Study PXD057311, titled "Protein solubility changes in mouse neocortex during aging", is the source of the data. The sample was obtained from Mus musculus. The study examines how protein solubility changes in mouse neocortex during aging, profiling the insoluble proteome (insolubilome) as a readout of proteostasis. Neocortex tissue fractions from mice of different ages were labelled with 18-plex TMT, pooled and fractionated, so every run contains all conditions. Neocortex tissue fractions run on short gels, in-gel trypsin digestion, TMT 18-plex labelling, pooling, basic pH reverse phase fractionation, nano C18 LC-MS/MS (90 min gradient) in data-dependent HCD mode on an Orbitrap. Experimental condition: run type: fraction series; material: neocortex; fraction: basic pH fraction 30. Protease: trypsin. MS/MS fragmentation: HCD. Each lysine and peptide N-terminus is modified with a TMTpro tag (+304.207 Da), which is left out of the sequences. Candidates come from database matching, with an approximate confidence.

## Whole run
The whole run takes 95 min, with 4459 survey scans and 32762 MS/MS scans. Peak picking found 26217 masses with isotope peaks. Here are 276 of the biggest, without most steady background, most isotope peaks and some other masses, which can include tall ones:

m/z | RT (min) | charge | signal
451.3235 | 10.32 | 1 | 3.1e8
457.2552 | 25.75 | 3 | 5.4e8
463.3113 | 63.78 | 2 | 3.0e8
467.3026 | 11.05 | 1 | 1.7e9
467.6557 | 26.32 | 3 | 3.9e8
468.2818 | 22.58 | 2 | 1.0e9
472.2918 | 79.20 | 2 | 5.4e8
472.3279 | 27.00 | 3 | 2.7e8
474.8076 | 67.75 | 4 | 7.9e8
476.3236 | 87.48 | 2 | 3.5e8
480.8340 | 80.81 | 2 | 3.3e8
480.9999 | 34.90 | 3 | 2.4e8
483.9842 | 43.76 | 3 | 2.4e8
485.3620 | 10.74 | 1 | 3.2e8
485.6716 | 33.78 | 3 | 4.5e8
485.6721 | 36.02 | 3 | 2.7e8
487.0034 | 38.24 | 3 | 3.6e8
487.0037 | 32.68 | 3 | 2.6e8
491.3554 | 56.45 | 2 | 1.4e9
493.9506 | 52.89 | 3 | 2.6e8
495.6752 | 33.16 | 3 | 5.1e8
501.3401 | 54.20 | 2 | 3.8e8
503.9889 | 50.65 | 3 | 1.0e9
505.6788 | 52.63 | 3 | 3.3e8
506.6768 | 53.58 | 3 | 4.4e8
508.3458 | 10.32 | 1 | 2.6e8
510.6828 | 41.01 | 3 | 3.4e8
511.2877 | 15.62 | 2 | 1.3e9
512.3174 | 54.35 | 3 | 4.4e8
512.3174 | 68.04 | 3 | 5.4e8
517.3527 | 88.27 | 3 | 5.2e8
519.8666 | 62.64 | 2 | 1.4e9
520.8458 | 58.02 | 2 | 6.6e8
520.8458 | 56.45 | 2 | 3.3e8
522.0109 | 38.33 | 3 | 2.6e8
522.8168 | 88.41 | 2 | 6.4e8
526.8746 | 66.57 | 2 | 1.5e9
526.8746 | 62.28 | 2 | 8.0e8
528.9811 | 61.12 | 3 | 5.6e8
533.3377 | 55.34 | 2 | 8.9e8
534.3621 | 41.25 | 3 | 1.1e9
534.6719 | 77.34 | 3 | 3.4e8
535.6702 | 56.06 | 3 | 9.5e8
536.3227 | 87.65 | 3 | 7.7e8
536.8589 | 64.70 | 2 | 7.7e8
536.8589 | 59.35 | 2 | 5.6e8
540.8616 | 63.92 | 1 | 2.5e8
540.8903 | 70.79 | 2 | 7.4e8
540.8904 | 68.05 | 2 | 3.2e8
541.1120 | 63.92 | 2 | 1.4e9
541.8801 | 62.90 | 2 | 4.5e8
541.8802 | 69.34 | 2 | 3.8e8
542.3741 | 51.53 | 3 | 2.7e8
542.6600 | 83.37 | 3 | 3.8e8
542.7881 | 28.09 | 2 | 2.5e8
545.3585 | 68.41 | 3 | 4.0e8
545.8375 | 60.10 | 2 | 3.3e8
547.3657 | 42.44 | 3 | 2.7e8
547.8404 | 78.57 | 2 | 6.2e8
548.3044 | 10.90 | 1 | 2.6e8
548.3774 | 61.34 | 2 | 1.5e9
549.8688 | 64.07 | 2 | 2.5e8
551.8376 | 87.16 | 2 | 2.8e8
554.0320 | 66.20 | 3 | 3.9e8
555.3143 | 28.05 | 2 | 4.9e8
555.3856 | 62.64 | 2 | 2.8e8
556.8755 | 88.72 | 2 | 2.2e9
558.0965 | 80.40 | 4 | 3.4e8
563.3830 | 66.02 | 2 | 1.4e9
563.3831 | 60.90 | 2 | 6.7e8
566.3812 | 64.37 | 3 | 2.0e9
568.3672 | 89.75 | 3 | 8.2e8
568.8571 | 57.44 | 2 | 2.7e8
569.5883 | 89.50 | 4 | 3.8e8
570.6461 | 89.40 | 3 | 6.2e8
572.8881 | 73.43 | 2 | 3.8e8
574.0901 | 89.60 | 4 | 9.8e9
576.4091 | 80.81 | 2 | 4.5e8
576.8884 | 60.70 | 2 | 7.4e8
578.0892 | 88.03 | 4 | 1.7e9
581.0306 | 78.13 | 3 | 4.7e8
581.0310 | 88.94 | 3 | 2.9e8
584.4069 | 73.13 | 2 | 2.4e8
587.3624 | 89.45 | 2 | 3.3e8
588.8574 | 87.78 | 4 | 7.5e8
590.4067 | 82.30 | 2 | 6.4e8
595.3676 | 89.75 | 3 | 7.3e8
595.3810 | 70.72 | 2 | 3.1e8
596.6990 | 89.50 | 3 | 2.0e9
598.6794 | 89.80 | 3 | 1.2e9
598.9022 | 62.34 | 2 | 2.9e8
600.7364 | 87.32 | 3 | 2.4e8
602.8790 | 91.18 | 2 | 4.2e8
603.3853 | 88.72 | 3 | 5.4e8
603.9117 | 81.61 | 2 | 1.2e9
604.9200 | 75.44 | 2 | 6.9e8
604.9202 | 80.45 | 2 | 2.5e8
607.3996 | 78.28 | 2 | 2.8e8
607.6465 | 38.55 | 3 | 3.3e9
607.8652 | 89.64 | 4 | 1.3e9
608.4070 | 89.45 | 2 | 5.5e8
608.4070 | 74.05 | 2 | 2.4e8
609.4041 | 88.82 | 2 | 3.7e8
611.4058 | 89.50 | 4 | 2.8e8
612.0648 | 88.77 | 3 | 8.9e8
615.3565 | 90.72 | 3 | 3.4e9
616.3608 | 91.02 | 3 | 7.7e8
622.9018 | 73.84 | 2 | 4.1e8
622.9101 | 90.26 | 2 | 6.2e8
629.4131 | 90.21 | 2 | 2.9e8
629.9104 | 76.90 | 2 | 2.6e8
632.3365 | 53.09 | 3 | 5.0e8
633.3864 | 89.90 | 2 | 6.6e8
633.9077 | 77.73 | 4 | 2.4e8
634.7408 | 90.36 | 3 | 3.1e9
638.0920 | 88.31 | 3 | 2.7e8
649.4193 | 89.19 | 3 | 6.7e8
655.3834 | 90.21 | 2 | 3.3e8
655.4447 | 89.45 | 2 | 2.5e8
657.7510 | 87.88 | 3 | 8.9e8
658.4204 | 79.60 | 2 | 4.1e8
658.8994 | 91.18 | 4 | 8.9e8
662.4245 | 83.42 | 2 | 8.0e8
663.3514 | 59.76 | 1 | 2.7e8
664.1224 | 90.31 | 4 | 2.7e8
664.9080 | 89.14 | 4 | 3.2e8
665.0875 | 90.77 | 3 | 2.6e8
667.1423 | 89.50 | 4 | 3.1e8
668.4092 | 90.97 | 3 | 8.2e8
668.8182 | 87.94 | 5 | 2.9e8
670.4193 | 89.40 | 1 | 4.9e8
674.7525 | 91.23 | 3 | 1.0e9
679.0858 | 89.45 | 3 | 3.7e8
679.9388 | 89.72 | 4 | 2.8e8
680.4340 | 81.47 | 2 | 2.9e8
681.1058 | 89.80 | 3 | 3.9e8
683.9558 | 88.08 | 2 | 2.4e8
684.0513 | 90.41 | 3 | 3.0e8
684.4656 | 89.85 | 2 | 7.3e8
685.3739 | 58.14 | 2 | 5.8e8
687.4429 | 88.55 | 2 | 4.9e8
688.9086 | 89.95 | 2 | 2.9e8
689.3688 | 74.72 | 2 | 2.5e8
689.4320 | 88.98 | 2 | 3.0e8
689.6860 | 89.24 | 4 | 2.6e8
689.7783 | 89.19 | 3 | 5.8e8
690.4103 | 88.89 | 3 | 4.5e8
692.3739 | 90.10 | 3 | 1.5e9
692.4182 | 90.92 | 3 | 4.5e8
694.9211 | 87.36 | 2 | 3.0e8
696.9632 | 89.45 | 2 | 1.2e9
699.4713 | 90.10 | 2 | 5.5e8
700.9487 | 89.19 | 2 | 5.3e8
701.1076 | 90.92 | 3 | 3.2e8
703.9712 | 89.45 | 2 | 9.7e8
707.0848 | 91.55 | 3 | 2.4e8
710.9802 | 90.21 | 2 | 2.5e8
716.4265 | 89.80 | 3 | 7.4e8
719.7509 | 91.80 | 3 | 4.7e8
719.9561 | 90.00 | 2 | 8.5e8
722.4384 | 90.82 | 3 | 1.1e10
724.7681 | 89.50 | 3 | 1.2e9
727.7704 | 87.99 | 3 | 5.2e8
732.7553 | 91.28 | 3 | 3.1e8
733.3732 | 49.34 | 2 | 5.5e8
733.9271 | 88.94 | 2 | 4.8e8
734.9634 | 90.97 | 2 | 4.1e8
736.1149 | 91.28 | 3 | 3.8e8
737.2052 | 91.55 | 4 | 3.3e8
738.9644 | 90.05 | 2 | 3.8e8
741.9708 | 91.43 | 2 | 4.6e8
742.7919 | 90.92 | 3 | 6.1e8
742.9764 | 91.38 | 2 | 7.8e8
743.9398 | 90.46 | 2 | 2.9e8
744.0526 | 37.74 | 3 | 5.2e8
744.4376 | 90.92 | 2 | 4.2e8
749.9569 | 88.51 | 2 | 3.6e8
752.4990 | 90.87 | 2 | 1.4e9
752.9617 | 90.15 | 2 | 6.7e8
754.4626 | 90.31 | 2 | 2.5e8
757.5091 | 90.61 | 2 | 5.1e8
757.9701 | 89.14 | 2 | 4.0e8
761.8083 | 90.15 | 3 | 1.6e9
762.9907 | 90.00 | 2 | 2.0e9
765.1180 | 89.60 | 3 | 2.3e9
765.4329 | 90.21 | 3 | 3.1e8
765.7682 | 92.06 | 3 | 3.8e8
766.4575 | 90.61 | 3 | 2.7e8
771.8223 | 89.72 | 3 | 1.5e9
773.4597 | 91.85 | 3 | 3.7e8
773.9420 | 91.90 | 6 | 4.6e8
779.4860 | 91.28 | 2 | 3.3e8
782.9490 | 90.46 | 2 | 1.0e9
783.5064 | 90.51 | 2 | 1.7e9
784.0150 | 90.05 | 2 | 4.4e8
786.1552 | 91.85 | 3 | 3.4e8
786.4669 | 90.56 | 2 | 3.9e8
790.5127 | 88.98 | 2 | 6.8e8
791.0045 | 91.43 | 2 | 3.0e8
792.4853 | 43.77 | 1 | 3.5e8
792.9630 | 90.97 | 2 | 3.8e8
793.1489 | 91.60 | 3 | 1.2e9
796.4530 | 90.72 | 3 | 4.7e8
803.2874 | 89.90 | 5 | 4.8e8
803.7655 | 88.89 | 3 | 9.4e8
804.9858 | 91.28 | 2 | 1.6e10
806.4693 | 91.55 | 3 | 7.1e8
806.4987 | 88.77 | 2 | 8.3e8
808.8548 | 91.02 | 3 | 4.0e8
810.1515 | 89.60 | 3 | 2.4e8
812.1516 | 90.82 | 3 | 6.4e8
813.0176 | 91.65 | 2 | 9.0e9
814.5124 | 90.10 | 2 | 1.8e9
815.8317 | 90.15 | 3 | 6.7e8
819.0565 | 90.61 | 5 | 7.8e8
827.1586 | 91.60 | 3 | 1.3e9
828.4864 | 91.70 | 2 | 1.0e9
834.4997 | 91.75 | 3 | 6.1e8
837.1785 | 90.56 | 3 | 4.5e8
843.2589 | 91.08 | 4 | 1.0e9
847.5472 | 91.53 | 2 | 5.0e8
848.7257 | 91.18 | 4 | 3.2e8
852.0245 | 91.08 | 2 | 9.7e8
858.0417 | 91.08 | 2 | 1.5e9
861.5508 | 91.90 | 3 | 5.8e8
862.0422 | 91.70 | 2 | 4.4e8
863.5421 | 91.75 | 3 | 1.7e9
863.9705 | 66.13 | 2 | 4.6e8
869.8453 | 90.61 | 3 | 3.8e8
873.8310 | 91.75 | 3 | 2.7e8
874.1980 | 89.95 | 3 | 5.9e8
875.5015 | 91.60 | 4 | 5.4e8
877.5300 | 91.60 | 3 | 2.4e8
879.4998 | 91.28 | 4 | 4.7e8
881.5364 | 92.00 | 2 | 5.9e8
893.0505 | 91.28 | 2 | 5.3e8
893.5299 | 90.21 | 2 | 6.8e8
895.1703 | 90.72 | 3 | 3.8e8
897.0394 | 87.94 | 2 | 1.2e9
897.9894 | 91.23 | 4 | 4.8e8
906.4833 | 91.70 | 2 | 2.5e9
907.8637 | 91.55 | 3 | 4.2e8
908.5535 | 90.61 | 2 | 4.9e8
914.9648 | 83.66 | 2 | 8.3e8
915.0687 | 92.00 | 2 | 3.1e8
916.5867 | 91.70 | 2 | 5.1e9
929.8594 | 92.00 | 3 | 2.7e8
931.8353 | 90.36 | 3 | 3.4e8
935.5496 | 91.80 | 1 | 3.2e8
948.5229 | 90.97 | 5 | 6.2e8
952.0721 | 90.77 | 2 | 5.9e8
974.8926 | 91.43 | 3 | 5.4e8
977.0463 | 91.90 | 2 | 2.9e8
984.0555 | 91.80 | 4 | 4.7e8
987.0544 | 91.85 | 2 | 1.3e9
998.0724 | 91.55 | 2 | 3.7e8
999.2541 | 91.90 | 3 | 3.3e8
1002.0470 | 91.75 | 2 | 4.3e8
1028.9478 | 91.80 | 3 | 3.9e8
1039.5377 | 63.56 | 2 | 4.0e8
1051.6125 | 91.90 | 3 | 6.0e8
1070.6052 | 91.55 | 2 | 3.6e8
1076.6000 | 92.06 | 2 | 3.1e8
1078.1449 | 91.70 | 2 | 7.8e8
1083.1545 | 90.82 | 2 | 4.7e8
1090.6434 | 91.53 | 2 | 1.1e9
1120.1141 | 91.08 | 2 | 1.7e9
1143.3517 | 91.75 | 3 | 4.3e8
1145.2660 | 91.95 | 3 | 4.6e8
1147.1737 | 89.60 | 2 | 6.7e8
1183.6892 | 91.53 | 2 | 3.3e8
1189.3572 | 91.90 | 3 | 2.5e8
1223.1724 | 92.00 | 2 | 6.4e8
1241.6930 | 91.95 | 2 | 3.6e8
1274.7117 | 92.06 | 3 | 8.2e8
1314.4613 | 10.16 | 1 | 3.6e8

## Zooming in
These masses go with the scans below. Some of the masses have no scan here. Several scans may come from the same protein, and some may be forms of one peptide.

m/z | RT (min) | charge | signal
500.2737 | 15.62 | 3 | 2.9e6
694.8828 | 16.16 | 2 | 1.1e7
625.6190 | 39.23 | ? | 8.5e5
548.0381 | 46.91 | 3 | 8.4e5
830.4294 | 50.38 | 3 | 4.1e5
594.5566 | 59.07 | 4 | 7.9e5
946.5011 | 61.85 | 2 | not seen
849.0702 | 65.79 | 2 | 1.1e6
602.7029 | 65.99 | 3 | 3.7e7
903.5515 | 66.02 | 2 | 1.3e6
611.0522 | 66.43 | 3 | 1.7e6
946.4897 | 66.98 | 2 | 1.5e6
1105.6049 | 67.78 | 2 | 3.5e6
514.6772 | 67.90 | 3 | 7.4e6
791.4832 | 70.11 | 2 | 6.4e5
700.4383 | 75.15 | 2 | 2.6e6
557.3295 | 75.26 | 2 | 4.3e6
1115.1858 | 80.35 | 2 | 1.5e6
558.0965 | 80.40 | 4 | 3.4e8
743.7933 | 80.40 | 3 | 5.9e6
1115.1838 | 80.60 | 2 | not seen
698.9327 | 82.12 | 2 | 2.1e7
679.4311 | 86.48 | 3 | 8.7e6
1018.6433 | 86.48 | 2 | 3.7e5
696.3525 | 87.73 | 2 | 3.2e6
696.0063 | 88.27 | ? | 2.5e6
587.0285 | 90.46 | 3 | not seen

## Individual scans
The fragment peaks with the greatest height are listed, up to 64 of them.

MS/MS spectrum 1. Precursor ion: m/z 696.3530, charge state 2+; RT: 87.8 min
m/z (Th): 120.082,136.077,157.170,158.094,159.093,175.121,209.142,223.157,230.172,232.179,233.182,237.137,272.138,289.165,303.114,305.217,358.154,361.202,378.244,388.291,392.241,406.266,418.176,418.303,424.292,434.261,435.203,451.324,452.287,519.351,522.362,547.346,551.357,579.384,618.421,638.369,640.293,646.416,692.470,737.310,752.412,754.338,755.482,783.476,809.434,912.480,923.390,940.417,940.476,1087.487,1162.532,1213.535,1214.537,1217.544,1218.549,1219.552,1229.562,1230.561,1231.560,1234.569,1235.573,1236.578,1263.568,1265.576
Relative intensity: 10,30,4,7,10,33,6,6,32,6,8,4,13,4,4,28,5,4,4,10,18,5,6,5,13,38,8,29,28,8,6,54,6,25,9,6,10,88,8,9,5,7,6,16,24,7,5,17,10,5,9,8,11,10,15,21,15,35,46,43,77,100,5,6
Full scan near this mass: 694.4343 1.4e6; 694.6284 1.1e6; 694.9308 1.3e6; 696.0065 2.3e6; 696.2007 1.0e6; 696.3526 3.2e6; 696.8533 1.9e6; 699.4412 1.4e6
Matched peaks:
| m/z | ion |
|---|---|
| 175.12 | y_1 |
| 136.08 | imm Y |
| 452.29 | b_1 |
| 305.22 | tag ion |
| 809.43 | b_4 |
| 940.42 | y_7 |
| 424.29 | a_1 |
| 272.14 | y_2-NH3 |
| 159.09 | imm W |
| 940.48 | b_5 |
| 120.08 | imm F |
| 640.29 | y_5 |
| 737.31 | y_6-NH3 |
| 435.20 | y_3-NH3 |
| 158.09 | y_1-NH3 |
| 912.48 | a_5 |
| 754.34 | y_6 |
| 638.37 | b_2 |
| 358.15 | int. WNG |
| 752.41 | b_3 |
| 923.39 | y_7-NH3 |
| 303.11 | int. NGM |
| 289.17 | y_2 |
Ranked matches:
1. FWNGMYNR (confident)

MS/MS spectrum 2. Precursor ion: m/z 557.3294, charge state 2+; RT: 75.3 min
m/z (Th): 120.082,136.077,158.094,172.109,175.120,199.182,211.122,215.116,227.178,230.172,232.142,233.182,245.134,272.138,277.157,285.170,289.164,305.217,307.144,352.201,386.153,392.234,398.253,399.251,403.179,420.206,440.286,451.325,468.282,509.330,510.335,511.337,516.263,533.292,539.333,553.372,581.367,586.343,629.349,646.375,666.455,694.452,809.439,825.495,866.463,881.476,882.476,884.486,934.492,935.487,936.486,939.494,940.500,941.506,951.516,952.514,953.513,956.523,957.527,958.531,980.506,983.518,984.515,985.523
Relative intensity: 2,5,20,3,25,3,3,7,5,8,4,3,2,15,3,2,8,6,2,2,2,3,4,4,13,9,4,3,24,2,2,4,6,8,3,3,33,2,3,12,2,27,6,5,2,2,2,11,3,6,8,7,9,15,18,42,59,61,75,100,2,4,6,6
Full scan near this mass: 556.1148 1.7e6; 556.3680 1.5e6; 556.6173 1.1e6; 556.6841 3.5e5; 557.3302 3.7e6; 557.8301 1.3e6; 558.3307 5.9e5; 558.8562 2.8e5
Matched peaks:
| m/z | ion |
|---|---|
| 581.37 | b_2 |
| 694.45 | b_3 |
| 175.12 | y_1 |
| 468.28 | b_1 |
| 158.09 | y_1-NH3 |
| 272.14 | y_3-NH3 |
| 403.18 | y_4-NH3 |
| 646.38 | y_6 |
| 420.21 | y_4 |
| 289.16 | y_3 |
| 533.29 | y_5 |
| 215.12 | y_2-NH3 |
| 305.22 | tag ion |
| 516.26 | y_5-NH3 |
| 136.08 | imm Y |
| 825.50 | b_4 |
| 440.29 | a_1 |
| 232.14 | y_2 |
| 629.35 | y_6-NH3 |
| 553.37 | a_2 |
| 666.46 | a_3 |
Ranked matches:
1. YLLMGGR (confident)

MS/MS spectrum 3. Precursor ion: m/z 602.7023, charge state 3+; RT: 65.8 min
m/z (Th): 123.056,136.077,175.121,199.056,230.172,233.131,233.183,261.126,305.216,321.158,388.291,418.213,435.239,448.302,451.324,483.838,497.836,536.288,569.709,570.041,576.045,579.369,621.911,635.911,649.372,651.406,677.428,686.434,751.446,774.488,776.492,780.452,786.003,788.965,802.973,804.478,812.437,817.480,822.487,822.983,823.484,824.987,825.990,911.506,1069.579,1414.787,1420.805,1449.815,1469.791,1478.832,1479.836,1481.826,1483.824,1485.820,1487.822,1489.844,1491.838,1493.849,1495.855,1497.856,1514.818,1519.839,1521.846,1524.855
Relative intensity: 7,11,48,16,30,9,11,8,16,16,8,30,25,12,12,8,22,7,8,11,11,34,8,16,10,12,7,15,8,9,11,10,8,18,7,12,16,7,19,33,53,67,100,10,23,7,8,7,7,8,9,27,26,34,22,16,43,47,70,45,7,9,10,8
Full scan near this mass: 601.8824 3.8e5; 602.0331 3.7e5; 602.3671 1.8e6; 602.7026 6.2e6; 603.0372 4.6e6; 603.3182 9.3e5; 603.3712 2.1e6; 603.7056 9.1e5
Matched peaks:
| m/z | ion |
|---|---|
| 175.12 | y_1 |
| 579.37 | b_5++ |
| 418.21 | y_3-NH3 |
| 435.24 | y_3 |
| 1069.58 | y_9 |
| 497.84 | b_4++ |
| 812.44 | y_6 |
| 305.22 | tag ion |
| 635.91 | b_6++ |
| 321.16 | y_2-NH3 |
| 686.43 | b_7++ |
| 448.30 | b_3++ |
| 136.08 | imm Y |
| 911.51 | y_7 |
| 649.37 | y_5 |
| 536.29 | y_4 |
| 677.43 | b_7-H2O++ |
Ranked matches:
1. KGTVYLTPYR (confident)

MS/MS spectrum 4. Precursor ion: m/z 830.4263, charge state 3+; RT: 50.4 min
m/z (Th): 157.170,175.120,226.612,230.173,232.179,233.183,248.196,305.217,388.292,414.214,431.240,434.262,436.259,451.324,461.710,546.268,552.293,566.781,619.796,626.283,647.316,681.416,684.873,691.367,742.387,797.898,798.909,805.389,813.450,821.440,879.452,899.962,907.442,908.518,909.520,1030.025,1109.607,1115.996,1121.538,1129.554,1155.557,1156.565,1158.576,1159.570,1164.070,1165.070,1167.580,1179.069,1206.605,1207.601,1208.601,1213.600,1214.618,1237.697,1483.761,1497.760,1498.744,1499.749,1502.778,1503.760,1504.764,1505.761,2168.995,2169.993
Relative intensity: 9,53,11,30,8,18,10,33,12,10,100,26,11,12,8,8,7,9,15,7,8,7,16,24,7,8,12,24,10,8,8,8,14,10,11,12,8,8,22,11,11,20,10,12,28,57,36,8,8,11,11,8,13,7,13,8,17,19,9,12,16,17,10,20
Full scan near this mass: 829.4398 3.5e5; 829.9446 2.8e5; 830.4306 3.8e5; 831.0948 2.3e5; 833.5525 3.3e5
Matched peaks:
| m/z | ion |
|---|---|
| 431.24 | y_4 |
| 175.12 | y_1 |
| 305.22 | tag ion |
| 434.26 | b_1 |
| 805.39 | y_8 |
| 691.37 | b_3 |
| 1121.54 | b_7 |
| 684.87 | y_10++ |
| 907.44 | b_5 |
| 1483.76 | y_11 |
| 1030.03 | b_13++ |
| 414.21 | y_4-NH3 |
| 899.96 | y_14++ |
| 546.27 | y_5 |
| 647.32 | y_6 |
| 879.45 | a_5 |
| 742.39 | y_11++ |
| 1237.70 | y_9 |
Ranked matches:
1. EQESEVDMKSATDNAAR (confident)

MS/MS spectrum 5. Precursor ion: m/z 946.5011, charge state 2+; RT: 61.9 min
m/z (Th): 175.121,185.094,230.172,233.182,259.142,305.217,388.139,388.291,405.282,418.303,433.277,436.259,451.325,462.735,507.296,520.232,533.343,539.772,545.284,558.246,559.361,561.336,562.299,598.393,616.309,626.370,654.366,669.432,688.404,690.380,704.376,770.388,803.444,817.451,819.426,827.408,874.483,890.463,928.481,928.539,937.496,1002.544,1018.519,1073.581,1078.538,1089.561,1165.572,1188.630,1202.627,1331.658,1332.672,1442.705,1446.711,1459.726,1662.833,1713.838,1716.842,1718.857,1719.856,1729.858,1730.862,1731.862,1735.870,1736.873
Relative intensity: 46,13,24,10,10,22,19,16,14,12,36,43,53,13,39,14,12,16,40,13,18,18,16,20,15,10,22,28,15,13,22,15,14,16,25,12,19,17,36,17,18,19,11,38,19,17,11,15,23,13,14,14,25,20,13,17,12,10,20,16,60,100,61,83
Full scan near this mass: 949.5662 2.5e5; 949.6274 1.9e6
Matched peaks:
| m/z | ion |
|---|---|
| 175.12 | y_1 |
| 1073.58 | y_12 |
| 433.28 | b_1 |
| 819.43 | b_4 |
| 1202.63 | y_13 |
| 704.38 | y_8 |
| 305.22 | tag ion |
| 1459.73 | y_15 |
| 874.48 | y_10 |
| 1002.54 | y_11 |
| 561.34 | b_2 |
| 937.50 | p-H2O++ |
| 890.46 | b_5 |
| 1089.56 | b_7 |
| 562.30 | y_6 |
| 1188.63 | b_8 |
| 616.31 | y_7-NH3 |
| 1442.71 | y_15-NH3 |
| 1332.67 | y_14 isotope |
| 803.44 | y_9 |
| 405.28 | a_1 |
| 690.38 | b_3 |
| 1331.66 | y_14 |
| 533.34 | a_2 |
| 1018.52 | b_6 |
Ranked matches:
1. QQEEAQAVAAASAASR (confident)

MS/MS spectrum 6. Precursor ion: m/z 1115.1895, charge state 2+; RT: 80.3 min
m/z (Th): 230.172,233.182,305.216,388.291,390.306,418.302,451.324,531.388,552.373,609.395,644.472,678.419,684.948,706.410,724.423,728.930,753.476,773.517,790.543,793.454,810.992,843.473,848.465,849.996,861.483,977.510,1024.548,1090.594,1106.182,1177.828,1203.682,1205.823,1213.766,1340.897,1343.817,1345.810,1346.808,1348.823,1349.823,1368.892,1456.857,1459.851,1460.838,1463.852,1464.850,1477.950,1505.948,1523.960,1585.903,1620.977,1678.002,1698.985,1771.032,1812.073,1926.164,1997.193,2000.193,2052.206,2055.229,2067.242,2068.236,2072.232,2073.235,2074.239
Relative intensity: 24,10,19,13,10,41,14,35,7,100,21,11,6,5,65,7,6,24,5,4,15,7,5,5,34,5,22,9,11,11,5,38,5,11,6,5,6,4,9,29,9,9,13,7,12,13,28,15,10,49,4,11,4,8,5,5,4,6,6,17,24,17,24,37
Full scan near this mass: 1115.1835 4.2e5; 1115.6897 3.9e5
Matched peaks:
| m/z | ion |
|---|---|
| 609.40 | y_3 |
| 724.42 | y_4 |
| 1620.98 | b_8 |
| 418.30 | b_1 |
| 1205.82 | b_5 |
| 531.39 | b_2 |
| 861.48 | y_5 |
| 1368.89 | b_6 |
| 1505.95 | b_7 |
| 773.52 | b_4 |
| 1024.55 | y_6 |
| 644.47 | b_3 |
| 305.22 | tag ion |
| 810.99 | b_8++ |
| 451.32 | y_1 |
| 1477.95 | a_7 |
| 1340.90 | a_6 |
| 1177.83 | a_5 |
| 1106.18 | p-H2O++ |
| 1698.99 | y_9 |
| 390.31 | a_1 |
| 1585.90 | y_8 |
| 1456.86 | y_7 |
| 1812.07 | y_10 |
| 552.37 | y_2 |
| 728.93 | y_7++ |
| 843.47 | y_5-H2O |
| 753.48 | b_7++ |
| 684.95 | b_6++ |
| 848.47 | int. KYHD |
| 706.41 | y_4-H2O |
| 850.00 | y_9++ |
| 793.45 | y_8++ |
| 1678.00 | b_9 |
Ranked matches:
1. LILEKYHDGTK (confident)

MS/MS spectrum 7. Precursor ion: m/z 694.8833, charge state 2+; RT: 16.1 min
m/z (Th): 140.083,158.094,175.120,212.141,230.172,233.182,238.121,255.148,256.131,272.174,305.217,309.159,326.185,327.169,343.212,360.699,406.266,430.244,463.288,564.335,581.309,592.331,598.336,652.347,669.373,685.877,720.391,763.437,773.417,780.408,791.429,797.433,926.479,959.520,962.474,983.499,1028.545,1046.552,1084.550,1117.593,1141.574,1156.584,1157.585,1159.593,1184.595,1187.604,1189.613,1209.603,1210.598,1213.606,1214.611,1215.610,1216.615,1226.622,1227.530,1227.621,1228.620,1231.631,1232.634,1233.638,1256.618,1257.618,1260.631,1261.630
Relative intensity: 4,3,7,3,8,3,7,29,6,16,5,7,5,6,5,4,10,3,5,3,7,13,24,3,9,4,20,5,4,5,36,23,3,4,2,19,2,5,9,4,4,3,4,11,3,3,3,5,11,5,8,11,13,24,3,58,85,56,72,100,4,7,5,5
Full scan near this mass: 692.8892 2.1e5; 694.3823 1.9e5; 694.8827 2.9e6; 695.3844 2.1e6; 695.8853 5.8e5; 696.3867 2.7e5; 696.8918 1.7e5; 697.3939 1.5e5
Matched peaks:
| m/z | ion |
|---|---|
| 791.43 | b_5 |
| 255.15 | y_2-NH3 |
| 598.34 | y_6 |
| 797.43 | y_8 |
| 720.39 | b_4 |
| 983.50 | y_10 |
| 272.17 | y_2 |
| 592.33 | b_3 |
| 406.27 | b_1 |
| 669.37 | y_7 |
| 175.12 | y_1 |
| 238.12 | int. PAS-H2O |
| 581.31 | y_6-NH3 |
| 256.13 | int. PAS |
| 327.17 | int. APAS |
| 343.21 | y_3 |
| 1046.55 | b_8 |
| 305.22 | tag ion |
| 763.44 | a_5 |
| 326.19 | y_3-NH3 |
| 780.41 | y_8-NH3 |
| 463.29 | b_2 |
| 685.88 | p-H2O++ |
| 1117.59 | b_9 |
| 959.52 | b_7 |
| 773.42 | b_5-H2O |
| 430.24 | y_4 |
| 652.35 | y_7-NH3 |
| 158.09 | y_1-NH3 |
| 564.34 | a_3 |
| 926.48 | y_9 |
| 1028.55 | b_8-H2O |
Ranked matches:
1. TGEQAPASAPR (confident)

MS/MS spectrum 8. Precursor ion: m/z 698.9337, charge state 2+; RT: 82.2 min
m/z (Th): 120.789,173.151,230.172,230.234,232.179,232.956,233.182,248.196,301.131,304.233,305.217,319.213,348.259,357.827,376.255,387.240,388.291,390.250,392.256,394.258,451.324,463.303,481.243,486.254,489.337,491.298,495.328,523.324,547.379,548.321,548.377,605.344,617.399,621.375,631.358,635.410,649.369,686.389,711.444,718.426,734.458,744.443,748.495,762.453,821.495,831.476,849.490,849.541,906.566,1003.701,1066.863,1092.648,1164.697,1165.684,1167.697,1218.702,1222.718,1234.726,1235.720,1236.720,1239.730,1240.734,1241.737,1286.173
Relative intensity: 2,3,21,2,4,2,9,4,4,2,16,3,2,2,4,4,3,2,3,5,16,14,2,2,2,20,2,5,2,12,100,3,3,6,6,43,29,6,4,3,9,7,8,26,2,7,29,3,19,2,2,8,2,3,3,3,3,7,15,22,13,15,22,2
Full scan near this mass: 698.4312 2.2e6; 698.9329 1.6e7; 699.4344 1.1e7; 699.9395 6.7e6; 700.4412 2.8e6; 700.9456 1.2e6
Matched peaks:
| m/z | ion |
|---|---|
| 548.38 | y_2 |
| 635.41 | y_3 |
| 849.49 | b_5 |
| 649.37 | b_3 |
| 762.45 | b_4 |
| 491.30 | b_1 |
| 906.57 | y_6 |
| 451.32 | y_1 |
| 305.22 | tag ion |
| 463.30 | a_1 |
| 548.32 | b_2 |
| 734.46 | a_4 |
| 748.50 | y_4 |
| 831.48 | b_5-H2O |
| 744.44 | b_4-H2O |
| 621.38 | a_3 |
| 631.36 | b_3-H2O |
| 849.54 | y_5 |
| 617.40 | y_3-H2O |
| 821.50 | a_5 |
Ranked matches:
1. WGTISPK (confident)

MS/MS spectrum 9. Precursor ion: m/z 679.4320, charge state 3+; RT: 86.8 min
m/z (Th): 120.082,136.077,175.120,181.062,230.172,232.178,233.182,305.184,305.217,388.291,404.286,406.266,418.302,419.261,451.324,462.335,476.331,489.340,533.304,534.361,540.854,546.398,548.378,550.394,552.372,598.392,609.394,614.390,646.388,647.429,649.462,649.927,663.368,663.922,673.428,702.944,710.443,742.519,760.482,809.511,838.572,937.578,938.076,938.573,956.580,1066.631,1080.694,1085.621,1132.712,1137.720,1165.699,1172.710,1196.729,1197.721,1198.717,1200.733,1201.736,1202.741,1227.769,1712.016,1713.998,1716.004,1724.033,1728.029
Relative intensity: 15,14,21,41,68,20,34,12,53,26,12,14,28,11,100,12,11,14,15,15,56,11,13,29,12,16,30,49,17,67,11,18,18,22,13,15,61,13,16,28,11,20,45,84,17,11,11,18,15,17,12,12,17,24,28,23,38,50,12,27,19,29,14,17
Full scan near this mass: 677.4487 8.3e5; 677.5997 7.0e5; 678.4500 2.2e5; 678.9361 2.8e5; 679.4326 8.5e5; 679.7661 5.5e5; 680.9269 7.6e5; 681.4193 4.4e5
Matched peaks:
| m/z | ion |
|---|---|
| 451.32 | y_1 |
| 938.57 | y_6-H2O |
| 710.44 | y_4 |
| 540.85 | b_4++ |
| 305.22 | tag ion |
| 614.39 | b_5++ |
| 609.39 | y_3 |
| 1198.72 | y_8 |
| 809.51 | y_5 |
| 663.92 | b_6++ |
| 1085.62 | y_7 |
| 956.58 | y_6 |
| 120.08 | imm F |
| 534.36 | y_2-H2O |
| 406.27 | b_1 |
| 673.43 | p-H2O+++ |
| 552.37 | y_2 |
| 1227.77 | b_5 |
| 1080.69 | b_4 |
| 476.33 | b_3++ |
| 838.57 | b_2 |
Ranked matches:
1. TKIEFVTGTK (confident)

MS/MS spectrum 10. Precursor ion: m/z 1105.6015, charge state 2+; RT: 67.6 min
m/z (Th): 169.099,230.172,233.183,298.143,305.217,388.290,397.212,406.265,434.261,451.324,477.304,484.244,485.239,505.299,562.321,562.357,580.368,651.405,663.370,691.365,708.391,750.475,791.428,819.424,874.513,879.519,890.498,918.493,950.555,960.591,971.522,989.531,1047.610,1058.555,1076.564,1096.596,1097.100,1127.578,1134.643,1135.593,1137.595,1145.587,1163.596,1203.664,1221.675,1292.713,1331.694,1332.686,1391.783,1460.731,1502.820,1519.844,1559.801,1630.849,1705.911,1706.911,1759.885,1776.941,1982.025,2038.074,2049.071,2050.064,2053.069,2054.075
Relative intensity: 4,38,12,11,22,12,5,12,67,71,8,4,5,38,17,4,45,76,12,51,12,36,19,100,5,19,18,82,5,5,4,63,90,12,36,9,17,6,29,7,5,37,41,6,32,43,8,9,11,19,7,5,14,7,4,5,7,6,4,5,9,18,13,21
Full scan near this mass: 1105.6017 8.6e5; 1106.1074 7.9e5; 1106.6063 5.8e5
Matched peaks:
| m/z | ion |
|---|---|
| 819.42 | b_5 |
| 1047.61 | y_7 |
| 918.49 | b_6 |
| 651.41 | y_3 |
| 451.32 | y_1 |
| 434.26 | b_1 |
| 989.53 | b_7 |
| 691.37 | b_4 |
| 580.37 | y_2 |
| 1292.71 | y_10 |
| 1163.60 | b_9 |
| 505.30 | b_2 |
| 1145.59 | b_9-H2O |
| 750.48 | y_4 |
| 1076.56 | b_8 |
| 1221.68 | y_9 |
| 1134.64 | y_8 |
| 305.22 | tag ion |
| 879.52 | y_5 |
| 1460.73 | b_12 |
| 791.43 | a_5 |
| 890.50 | a_6 |
| 562.32 | b_3 |
| 1097.10 | p-NH3++ |
| 1559.80 | b_13 |
| 663.37 | a_4 |
| 406.27 | a_1 |
| 1058.56 | b_8-H2O |
| 1391.78 | y_11 |
| 298.14 | int. PAE |
| 1096.60 | p-H2O++ |
| 1331.69 | b_11 |
| 477.30 | a_2 |
| 1630.85 | b_14 |
| 1759.89 | b_15 |
| 1502.82 | y_12-NH3 |
| 1203.66 | y_9-H2O |
| 1776.94 | y_15 |
| 397.21 | int. PAEV |
| 1706.91 | y_14 isotope |
| 1519.84 | y_12 |
| 950.56 | y_6 |
| 562.36 | y_2-H2O |
| 971.52 | b_7-H2O |
| 169.10 | int. PA |
| 1705.91 | y_14 |
Ranked matches:
1. EAGEQVASSPAEVAEK (confident)

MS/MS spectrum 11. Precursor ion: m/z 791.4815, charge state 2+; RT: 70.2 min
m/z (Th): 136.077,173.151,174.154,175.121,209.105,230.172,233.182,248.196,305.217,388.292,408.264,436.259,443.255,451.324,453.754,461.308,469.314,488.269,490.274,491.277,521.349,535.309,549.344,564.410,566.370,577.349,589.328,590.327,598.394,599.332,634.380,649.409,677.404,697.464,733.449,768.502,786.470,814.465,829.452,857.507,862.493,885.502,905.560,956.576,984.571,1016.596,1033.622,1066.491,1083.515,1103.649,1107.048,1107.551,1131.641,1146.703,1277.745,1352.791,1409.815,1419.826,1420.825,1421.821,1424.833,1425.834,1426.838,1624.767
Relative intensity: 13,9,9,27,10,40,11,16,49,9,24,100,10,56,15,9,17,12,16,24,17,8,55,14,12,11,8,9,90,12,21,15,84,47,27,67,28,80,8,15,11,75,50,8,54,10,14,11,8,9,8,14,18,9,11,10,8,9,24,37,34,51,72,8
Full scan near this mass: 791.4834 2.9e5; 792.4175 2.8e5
Matched peaks:
| m/z | ion |
|---|---|
| 436.26 | b_1 |
| 598.39 | y_2 |
| 677.40 | b_3 |
| 814.47 | b_4 |
| 885.50 | b_5 |
| 768.50 | y_4 |
| 451.32 | y_1 |
| 549.34 | b_2 |
| 984.57 | b_6 |
| 905.56 | y_5 |
| 305.22 | tag ion |
| 697.46 | y_3 |
| 786.47 | a_4 |
| 408.26 | a_1 |
| 1131.64 | b_7 |
| 521.35 | a_2 |
| 857.51 | a_5 |
| 649.41 | a_3 |
| 1033.62 | y_6 |
| 443.26 | b_5++ |
| 209.11 | int. HA |
| 1016.60 | y_6-NH3 |
| 1103.65 | a_7 |
| 1146.70 | y_7 |
| 956.58 | a_6 |
Ranked matches:
1. MIQHAVFK (confident)
Likely co-fragmented peptide: TEVVETTQVYTEEETRR (3+, m/z 792.08): y_1 175.12, b_2 535.31, b_3 634.38, b_4 733.45, b_5 862.49, y_8 1083.52

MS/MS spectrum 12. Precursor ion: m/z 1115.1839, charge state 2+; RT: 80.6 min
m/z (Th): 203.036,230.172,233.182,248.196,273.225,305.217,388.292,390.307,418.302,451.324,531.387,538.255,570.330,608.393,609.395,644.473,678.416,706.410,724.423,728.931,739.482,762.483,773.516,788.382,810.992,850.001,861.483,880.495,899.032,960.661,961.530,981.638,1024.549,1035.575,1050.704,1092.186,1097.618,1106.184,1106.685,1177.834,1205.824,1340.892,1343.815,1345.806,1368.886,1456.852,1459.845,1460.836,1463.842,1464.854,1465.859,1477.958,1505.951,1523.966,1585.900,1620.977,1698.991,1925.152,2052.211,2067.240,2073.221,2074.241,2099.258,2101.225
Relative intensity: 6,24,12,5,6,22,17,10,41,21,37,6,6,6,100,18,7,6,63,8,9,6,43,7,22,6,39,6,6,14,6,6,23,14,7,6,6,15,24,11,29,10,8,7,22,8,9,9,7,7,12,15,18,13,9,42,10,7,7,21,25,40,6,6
The same precursor as scan 6 and at about the same time. The peaks in common include that scan's y_4, y_5, y_6, y_7, y_7++, y_8, y_9 and y_9++.
Matched peaks:
| m/z | ion |
|---|---|
| 609.40 | y_3 |
| 724.42 | y_4 |
| 773.52 | b_4 |
| 1620.98 | b_8 |
| 418.30 | b_1 |
| 861.48 | y_5 |
| 531.39 | b_2 |
| 1205.82 | b_5 |
| 1106.69 | p-H2O++ isotope |
| 1024.55 | y_6 |
| 810.99 | b_8++ |
| 1368.89 | b_6 |
| 305.22 | tag ion |
| 451.32 | y_1 |
| 1505.95 | b_7 |
| 644.47 | b_3 |
| 1106.18 | p-H2O++ |
| 1477.96 | a_7 |
| 1177.83 | a_5 |
| 1698.99 | y_9 |
| 390.31 | a_1 |
| 1340.89 | a_6 |
| 1585.90 | y_8 |
| 1456.85 | y_7 |
| 728.93 | y_7++ |
| 850.00 | y_9++ |
| 706.41 | y_4-H2O |
Ranked matches:
1. LILEKYHDGTK (confident)

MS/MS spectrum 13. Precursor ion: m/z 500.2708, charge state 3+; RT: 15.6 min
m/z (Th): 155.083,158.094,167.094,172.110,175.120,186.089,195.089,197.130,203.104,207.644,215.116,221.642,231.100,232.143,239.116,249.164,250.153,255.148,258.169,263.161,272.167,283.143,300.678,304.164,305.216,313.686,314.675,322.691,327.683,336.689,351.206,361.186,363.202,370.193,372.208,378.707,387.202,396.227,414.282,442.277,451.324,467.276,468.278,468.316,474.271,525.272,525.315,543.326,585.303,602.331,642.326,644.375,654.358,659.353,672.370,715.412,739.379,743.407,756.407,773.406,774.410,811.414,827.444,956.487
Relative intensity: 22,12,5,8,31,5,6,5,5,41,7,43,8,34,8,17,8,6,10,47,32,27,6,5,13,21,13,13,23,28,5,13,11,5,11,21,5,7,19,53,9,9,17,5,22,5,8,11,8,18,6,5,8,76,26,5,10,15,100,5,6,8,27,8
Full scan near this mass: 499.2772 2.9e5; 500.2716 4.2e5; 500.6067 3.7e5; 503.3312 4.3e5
Matched peaks:
| m/z | ion |
|---|---|
| 756.41 | y_7 |
| 659.35 | y_6 |
| 442.28 | b_1 |
| 263.16 | b_2-H2O++ |
| 221.64 | b_1++ |
| 232.14 | y_2 |
| 272.17 | b_2++ |
| 175.12 | y_1 |
| 336.69 | b_3++ |
| 283.14 | int. PGQ |
| 827.44 | y_8 |
| 672.37 | b_3 |
| 327.68 | b_3-H2O++ |
| 474.27 | y_4 |
| 155.08 | int. PG |
| 378.71 | y_7++ |
| 414.28 | a_1 |
| 602.33 | y_5 |
| 743.41 | b_4 |
| 305.22 | tag ion |
| 361.19 | y_3 |
| 158.09 | y_1-NH3 |
| 543.33 | b_2 |
| 363.20 | b_4-H2O++ |
| 372.21 | b_4++ |
| 739.38 | y_7-NH3 |
| 231.10 | int. TE |
| 585.30 | y_5-NH3 |
| 956.49 | y_9 |
| 525.32 | b_2-H2O |
| 654.36 | b_3-H2O |
| 396.23 | int. PGQL |
| 215.12 | y_2-NH3 |
| 642.33 | y_6-NH3 |
| 370.19 | y_7-NH3++ |
| 644.38 | a_3 |
| 186.09 | int. GQ |
| 525.27 | int. PGQLE |
| 203.10 | int. TE-CO |
| 715.41 | a_4 |
Ranked matches:
1. HTEAPGQLEGR (probable)

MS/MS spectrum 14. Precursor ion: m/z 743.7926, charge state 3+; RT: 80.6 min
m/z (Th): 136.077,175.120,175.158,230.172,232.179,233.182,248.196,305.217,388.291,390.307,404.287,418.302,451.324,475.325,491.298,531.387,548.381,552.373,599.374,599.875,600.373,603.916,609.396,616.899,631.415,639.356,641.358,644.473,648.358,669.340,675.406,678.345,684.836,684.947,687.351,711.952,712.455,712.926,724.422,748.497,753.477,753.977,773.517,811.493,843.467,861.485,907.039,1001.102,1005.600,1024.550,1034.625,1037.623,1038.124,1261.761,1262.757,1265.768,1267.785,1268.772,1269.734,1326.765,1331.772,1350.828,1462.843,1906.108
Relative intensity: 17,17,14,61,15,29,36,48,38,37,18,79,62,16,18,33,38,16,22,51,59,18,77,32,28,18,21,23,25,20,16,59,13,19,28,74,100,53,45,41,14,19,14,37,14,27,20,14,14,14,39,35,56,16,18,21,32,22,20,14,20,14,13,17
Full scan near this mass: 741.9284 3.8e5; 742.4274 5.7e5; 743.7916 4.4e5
Same neutral mass as scan 12, at another charge and at about the same time. The peaks in common include that scan's b_2, b_3, b_4, y_1, y_3, y_4, y_5 and y_6.
Matched peaks:
| m/z | ion |
|---|---|
| 418.30 | b_1 |
| 609.40 | y_3 |
| 451.32 | y_1 |
| 305.22 | tag ion |
| 724.42 | y_4 |
| 390.31 | a_1 |
| 531.39 | b_2 |
| 861.49 | y_5 |
| 644.47 | b_3 |
| 753.98 | b_7++ isotope |
| 684.95 | b_6++ |
| 136.08 | imm Y |
| 552.37 | y_2 |
| 1024.55 | y_6 |
| 773.52 | b_4 |
| 753.48 | b_7++ |
| 843.47 | y_5-H2O |
Ranked matches:
1. LILEKYHDGTK (confident)

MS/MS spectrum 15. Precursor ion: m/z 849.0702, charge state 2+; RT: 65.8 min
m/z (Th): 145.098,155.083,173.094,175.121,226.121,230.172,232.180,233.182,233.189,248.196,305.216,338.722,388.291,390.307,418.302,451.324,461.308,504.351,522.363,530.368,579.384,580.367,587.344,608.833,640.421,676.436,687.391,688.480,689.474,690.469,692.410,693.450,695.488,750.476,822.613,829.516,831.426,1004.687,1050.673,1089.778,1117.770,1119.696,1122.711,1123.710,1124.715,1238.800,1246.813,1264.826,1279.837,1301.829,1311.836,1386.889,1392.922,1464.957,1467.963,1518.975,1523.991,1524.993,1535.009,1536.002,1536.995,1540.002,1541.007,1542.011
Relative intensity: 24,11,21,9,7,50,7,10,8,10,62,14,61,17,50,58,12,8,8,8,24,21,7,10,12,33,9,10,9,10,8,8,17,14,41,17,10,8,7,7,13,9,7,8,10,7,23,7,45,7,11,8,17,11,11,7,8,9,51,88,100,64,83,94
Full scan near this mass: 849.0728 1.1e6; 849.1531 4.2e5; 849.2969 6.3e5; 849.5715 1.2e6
Matched peaks:
| m/z | ion |
|---|---|
| 305.22 | tag ion |
| 451.32 | y_1 |
| 418.30 | b_1 |
| 1279.84 | y_6 |
| 822.61 | a_2 |
| 1246.81 | b_6 |
| 580.37 | y_2 |
| 829.52 | y_5-H2O |
| 390.31 | a_1 |
| 750.48 | y_4 |
| 1117.77 | b_5 |
| 640.42 | y_6++ |
| 693.45 | y_3 |
| 1004.69 | b_4 |
| 1089.78 | a_5 |
Ranked matches:
1. LKPGLEK (probable)
2. LPKGLEK (unlikely)

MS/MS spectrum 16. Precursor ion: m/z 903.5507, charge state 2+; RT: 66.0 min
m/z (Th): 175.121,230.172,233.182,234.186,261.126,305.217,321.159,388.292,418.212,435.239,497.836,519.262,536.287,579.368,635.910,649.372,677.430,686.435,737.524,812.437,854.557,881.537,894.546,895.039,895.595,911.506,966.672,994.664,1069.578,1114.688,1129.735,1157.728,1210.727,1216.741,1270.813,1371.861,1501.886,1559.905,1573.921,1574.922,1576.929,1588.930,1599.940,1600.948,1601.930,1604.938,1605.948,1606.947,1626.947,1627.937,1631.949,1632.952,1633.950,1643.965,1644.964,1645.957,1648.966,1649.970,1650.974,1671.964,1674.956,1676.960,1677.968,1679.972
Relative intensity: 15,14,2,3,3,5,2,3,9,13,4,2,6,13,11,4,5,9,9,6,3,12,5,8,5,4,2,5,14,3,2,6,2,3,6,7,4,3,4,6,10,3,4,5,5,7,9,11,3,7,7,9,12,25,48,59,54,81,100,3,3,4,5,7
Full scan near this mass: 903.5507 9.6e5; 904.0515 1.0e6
The same neutral mass as scan 3, at another charge and at about the same time. Recurring here: that scan's b_7++, y_1, y_3, y_4, y_5, y_6, y_7 and y_9.
Matched peaks:
| m/z | ion |
|---|---|
| 175.12 | y_1 |
| 1069.58 | y_9 |
| 579.37 | b_5++ |
| 435.24 | y_3 |
| 635.91 | b_6++ |
| 686.44 | b_7++ |
| 418.21 | y_3-NH3 |
| 737.52 | b_1 |
| 895.04 | p-NH3++ |
| 1371.86 | b_7 |
| 536.29 | y_4 |
| 812.44 | y_6 |
| 1157.73 | b_5 |
| 1270.81 | b_6 |
| 994.66 | b_4 |
| 305.22 | tag ion |
| 894.55 | p-H2O++ |
| 895.60 | b_3 |
| 677.43 | b_7-H2O++ |
| 649.37 | y_5 |
| 911.51 | y_7 |
| 966.67 | a_4 |
| 1129.74 | a_5 |
| 519.26 | y_4-NH3 |
| 321.16 | y_2-NH3 |
Ranked matches:
1. KGTVYLTPYR (confident)

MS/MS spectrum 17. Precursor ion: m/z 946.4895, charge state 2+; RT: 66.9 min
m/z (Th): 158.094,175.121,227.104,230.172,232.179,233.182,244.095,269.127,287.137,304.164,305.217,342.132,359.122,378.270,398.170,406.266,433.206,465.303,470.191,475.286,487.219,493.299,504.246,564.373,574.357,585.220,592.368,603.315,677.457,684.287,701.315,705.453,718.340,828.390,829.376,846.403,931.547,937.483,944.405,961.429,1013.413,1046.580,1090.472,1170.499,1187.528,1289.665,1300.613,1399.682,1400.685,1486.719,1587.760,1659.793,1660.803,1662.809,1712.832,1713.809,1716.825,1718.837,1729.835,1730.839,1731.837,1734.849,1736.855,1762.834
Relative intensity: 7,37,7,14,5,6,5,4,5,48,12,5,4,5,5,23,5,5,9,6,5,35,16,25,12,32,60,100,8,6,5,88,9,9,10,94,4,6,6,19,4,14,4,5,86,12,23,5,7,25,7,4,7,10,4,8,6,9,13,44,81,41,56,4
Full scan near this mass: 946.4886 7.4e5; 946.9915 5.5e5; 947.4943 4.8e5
Matched peaks:
| m/z | ion |
|---|---|
| 603.32 | y_5 |
| 846.40 | y_7 |
| 705.45 | b_4 |
| 1187.53 | y_10 |
| 592.37 | b_3 |
| 304.16 | y_2 |
| 175.12 | y_1 |
| 493.30 | b_2 |
| 585.22 | int. PEDQD |
| 564.37 | a_3 |
| 1486.72 | y_13 |
| 406.27 | b_1 |
| 1300.61 | y_11 |
| 961.43 | y_8 |
| 504.25 | y_4 |
| 1046.58 | b_7 |
| 305.22 | tag ion |
| 1289.67 | b_9 |
| 574.36 | b_3-H2O |
| 829.38 | y_7-NH3 |
| 470.19 | int. PEDQ |
| 828.39 | y_7-H2O |
| 718.34 | y_6 |
| 677.46 | a_4 |
| 1400.69 | y_12 isotope |
| 227.10 | int. PE |
| 158.09 | y_1-NH3 |
| 475.29 | b_2-H2O |
| 684.29 | int. PEDQDV |
| 937.48 | p-H2O++ |
| 944.41 | y_8-NH3 |
| 465.30 | a_2 |
| 1170.50 | y_10-NH3 |
| 433.21 | y_3 |
| 287.14 | y_2-NH3 |
| 1399.68 | y_12 |
| 342.13 | int. PED |
| 701.32 | y_6-NH3 |
| 378.27 | a_1 |
| 244.10 | int. DQ |
| 487.22 | y_4-NH3 |
| 1090.47 | y_9 |
| 359.12 | int. DQD |
| 931.55 | b_6 |
Ranked matches:
1. TSVLPEDQDVAEER (confident)

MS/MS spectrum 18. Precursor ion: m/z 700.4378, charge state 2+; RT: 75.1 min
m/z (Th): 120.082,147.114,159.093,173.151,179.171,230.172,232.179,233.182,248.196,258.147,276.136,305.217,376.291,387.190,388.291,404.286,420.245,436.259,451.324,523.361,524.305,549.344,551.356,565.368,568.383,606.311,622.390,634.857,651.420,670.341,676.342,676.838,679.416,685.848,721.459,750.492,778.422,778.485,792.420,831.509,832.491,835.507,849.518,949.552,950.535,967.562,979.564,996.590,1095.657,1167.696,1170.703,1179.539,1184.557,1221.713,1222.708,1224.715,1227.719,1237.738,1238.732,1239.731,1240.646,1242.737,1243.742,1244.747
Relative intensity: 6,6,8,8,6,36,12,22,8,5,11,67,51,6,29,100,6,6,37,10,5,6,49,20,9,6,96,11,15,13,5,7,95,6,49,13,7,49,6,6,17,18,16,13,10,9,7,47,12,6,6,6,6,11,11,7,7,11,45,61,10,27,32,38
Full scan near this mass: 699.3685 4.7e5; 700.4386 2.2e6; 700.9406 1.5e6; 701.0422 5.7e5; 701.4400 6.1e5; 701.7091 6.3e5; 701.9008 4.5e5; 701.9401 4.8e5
Matched peaks:
| m/z | ion |
|---|---|
| 404.29 | b_1 |
| 622.39 | y_3 |
| 679.42 | b_3 |
| 305.22 | tag ion |
| 376.29 | a_1 |
| 551.36 | b_2 |
| 778.49 | b_4 |
| 721.46 | y_4 |
| 996.59 | y_6 |
| 451.32 | y_1 |
| 565.37 | y_2 |
| 835.51 | b_5 |
| 832.49 | y_5-NH3 |
| 849.52 | y_5 |
| 651.42 | a_3 |
| 949.55 | b_6 |
| 750.49 | a_4 |
| 276.14 | int. FQ |
| 523.36 | a_2 |
| 979.56 | y_6-NH3 |
| 120.08 | imm F |
Ranked matches:
1. VFQVGNK (confident)

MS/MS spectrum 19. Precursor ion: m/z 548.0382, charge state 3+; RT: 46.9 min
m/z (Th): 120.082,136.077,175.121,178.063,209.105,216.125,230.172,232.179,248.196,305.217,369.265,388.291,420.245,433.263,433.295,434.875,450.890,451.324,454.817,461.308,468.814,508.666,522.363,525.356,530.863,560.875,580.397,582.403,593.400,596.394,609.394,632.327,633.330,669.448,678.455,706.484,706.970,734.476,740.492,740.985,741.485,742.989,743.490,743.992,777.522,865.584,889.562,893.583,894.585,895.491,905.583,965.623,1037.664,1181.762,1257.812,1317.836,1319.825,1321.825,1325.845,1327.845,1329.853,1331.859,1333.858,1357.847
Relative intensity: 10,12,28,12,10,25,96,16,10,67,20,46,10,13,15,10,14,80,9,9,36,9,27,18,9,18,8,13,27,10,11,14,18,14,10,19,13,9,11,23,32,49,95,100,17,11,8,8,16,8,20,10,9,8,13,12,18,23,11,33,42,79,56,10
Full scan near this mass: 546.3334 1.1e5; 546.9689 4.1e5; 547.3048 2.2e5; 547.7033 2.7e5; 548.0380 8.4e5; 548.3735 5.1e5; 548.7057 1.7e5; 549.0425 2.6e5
Matched peaks:
| m/z | ion |
|---|---|
| 451.32 | y_1 |
| 305.22 | tag ion |
| 468.81 | b_3++ |
| 593.40 | y_3 |
| 522.36 | y_2 |
| 369.27 | b_1++ |
| 905.58 | y_6 |
| 706.48 | y_4 |
| 525.36 | b_4++ |
| 560.88 | b_5++ |
| 777.52 | y_5 |
| 433.30 | b_2++ |
| 865.58 | b_2 |
| 596.39 | b_6++ |
Ranked matches:
1. KQALAAK (confident)

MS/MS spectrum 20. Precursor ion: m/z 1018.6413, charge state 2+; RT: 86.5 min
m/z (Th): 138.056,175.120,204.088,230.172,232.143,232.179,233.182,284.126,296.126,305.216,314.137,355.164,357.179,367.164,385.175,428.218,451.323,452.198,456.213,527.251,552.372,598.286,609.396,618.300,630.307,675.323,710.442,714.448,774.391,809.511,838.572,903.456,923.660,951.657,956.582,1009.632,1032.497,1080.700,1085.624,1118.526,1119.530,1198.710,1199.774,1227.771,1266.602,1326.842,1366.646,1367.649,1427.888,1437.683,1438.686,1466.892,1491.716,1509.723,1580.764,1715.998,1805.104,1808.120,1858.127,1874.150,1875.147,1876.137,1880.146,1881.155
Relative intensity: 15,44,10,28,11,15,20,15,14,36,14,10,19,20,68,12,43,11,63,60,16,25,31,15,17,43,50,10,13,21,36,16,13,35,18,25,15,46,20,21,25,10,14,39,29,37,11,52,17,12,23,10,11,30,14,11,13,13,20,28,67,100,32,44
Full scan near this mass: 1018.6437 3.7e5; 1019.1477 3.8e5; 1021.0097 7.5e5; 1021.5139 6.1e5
The same neutral mass as scan 9, at another charge and at about the same time. The peaks in common include that scan's y_1, y_2, y_3, y_4, y_5, y_6, y_7 and y_8.
Matched peaks:
| m/z | ion |
|---|---|
| 710.44 | y_4 |
| 1080.70 | b_4 |
| 451.32 | y_1 |
| 1227.77 | b_5 |
| 1326.84 | b_6 |
| 838.57 | b_2 |
| 305.22 | tag ion |
| 951.66 | b_3 |
| 609.40 | y_3 |
| 1009.63 | p-H2O++ |
| 809.51 | y_5 |
| 1085.62 | y_7 |
| 956.58 | y_6 |
| 1427.89 | b_7 |
| 552.37 | y_2 |
| 1199.77 | a_5 |
| 923.66 | a_3 |
| 1466.89 | b_8-H2O |
| 1198.71 | y_8 |
| 714.45 | b_7++ |
Ranked matches:
1. TKIEFVTGTK (confident)

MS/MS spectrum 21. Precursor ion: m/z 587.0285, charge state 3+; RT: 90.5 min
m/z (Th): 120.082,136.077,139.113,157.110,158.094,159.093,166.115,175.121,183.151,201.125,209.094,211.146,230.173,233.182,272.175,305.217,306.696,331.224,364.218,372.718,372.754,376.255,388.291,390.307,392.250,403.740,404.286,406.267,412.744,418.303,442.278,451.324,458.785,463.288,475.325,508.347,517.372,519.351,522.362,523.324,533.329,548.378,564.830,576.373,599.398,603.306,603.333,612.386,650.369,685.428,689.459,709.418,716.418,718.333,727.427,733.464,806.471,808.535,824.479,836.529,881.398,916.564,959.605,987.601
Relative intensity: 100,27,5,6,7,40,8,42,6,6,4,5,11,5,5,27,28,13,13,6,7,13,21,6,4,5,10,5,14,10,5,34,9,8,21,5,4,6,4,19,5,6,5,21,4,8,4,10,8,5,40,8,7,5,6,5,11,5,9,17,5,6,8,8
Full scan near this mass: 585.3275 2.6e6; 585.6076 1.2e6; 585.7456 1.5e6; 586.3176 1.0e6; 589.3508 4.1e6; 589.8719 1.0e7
Matched peaks:
| m/z | ion |
|---|---|
| 120.08 | imm F |
| 175.12 | y_1 |
| 689.46 | b_4 |
| 305.22 | tag ion |
| 576.37 | b_3 |
| 836.53 | b_5 |
| 412.74 | y_7++ |
| 364.22 | y_6++ |
| 331.22 | y_2 |
| 806.47 | y_7-H2O |
| 824.48 | y_7 |
| 650.37 | int. PPAIDR |
| 463.29 | b_2 |
| 709.42 | y_6-H2O |
| 166.12 | y_2++ |
| 158.09 | y_1-NH3 |
| 548.38 | a_3 |
| 727.43 | y_6 |
| 157.11 | y_1-H2O |
| 403.74 | y_7-H2O++ |
| 808.54 | a_5 |
| 406.27 | b_1 |
Ranked matches:
1. TGLLFVPPAIDRR (confident)

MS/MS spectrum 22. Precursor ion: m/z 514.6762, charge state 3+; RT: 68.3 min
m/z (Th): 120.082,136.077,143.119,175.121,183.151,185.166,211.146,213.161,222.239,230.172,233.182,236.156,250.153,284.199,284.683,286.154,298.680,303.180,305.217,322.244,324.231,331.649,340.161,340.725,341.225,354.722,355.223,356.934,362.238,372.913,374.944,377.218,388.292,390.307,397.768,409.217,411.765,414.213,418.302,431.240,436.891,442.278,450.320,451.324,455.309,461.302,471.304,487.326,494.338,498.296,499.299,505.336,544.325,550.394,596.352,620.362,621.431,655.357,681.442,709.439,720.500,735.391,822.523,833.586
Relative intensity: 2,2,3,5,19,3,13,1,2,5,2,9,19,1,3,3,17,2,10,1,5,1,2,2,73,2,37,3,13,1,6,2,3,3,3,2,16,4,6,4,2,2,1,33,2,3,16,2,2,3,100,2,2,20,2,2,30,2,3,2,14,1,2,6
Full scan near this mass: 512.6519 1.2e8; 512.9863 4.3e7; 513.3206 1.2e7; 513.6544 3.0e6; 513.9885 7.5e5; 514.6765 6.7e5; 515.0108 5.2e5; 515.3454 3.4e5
Matched peaks:
| m/z | ion |
|---|---|
| 499.30 | b_2 |
| 355.22 | b_4++ |
| 451.32 | y_1 |
| 621.43 | y_3 |
| 550.39 | y_2 |
| 183.15 | int. PL-CO |
| 250.15 | b_2++ |
| 298.68 | b_3++ |
| 471.30 | a_2 |
| 411.77 | b_5++ |
| 720.50 | y_4 |
| 211.15 | int. PL |
| 362.24 | b_1 |
| 305.22 | tag ion |
| 833.59 | y_5 |
| 324.23 | int. PLL |
| 681.44 | a_4 |
| 461.30 | b_6++ |
| 185.17 | int. LV-CO |
| 709.44 | b_4 |
| 822.52 | b_5 |
| 494.34 | int. PLLVA |
| 596.35 | b_3 |
| 213.16 | int. LV |
| 284.20 | int. LVA |
Ranked matches:
1. GHPLLVAVK (confident)

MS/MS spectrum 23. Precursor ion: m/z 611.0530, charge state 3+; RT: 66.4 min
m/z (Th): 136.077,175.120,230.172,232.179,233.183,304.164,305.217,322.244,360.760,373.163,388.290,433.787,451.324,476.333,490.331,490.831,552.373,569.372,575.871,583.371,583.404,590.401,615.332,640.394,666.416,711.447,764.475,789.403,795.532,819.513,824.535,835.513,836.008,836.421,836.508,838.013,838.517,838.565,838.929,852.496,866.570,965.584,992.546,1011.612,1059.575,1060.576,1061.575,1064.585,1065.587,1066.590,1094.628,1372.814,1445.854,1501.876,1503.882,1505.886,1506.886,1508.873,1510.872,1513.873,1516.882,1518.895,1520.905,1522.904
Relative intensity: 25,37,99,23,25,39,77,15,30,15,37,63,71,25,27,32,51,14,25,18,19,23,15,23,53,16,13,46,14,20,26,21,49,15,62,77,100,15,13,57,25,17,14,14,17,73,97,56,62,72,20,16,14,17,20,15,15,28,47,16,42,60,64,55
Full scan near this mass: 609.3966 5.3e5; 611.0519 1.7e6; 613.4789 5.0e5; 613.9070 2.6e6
Matched peaks:
| m/z | ion |
|---|---|
| 305.22 | tag ion |
| 451.32 | y_1 |
| 433.79 | b_2++ |
| 852.50 | y_4 |
| 666.42 | y_3 |
| 552.37 | y_2 |
| 490.83 | b_3++ isotope |
| 490.33 | b_3++ |
| 866.57 | b_2 |
| 640.39 | b_5++ |
| 1094.63 | y_6 |
| 583.37 | b_4++ |
| 965.58 | y_5 |
| 838.57 | a_2 |
Ranked matches:
1. KEIWNTK (confident)

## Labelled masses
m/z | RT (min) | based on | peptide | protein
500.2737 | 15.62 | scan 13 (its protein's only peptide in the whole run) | HTEAPGQLEGR | Inpp5e (rests on one peptide)
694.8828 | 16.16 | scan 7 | TGEQAPASAPR | Ptprs
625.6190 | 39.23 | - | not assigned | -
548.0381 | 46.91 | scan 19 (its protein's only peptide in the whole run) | KQALAAK | a variant or close relative of Ankrd17 (rests on one peptide)
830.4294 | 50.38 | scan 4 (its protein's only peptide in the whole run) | EQESEVDMKSATDNAAR | Ndufs8 (rests on one peptide)
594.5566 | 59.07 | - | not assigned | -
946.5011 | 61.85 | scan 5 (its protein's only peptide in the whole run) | QQEEAQAVAAASAASR | Scn3a (rests on one peptide)
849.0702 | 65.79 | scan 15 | LKPGLEK | Cnp
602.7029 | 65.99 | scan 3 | KGTVYLTPYR | Wbp2
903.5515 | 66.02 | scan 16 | KGTVYLTPYR | Wbp2
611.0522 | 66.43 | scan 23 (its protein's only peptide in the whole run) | KEIWNTK | Zmym3 (rests on one peptide)
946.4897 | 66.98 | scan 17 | TSVLPEDQDVAEER | Abca3
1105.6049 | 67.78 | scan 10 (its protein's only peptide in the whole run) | EAGEQVASSPAEVAEK | Hibadh (rests on one peptide)
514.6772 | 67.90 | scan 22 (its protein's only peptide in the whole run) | GHPLLVAVK | Ddr1 (rests on one peptide)
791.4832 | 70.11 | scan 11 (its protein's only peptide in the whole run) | MIQHAVFK | Srp54 (rests on one peptide)
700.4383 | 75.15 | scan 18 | VFQVGNK | Abca3
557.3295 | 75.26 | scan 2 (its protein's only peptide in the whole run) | YLLMGGR | Znfx1 (rests on one peptide)
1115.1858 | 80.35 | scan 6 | LILEKYHDGTK | Cnp
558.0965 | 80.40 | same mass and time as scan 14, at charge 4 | LILEKYHDGTK | Cnp
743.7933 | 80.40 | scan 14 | LILEKYHDGTK | Cnp
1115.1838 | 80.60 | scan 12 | LILEKYHDGTK | Cnp
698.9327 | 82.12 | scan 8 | WGTISPK | Dip2c
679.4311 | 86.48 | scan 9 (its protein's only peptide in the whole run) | TKIEFVTGTK | Sap30bp (rests on one peptide)
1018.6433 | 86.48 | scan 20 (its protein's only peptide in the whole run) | TKIEFVTGTK | Sap30bp (rests on one peptide)
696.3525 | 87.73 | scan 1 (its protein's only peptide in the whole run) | FWNGMYNR | Mtmr7 (rests on one peptide)
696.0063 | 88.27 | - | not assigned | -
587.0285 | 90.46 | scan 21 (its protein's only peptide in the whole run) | TGLLFVPPAIDRR | Lrfn1 (rests on one peptide)

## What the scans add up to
- Scans 6, 12, 14 and 15: 2 peptides of 2',3'-cyclic-nucleotide 3'-phosphodiesterase (Cnp, P16330). These scans cover residues 69-79 and 176-182 of its 420 residues.
- Scans 17 and 18: 2 peptides of Phospholipid-transporting ATPase ABCA3 (Abca3, Q8R420). These scans cover residues 538-544 and 1352-1365 of its 1704 residues.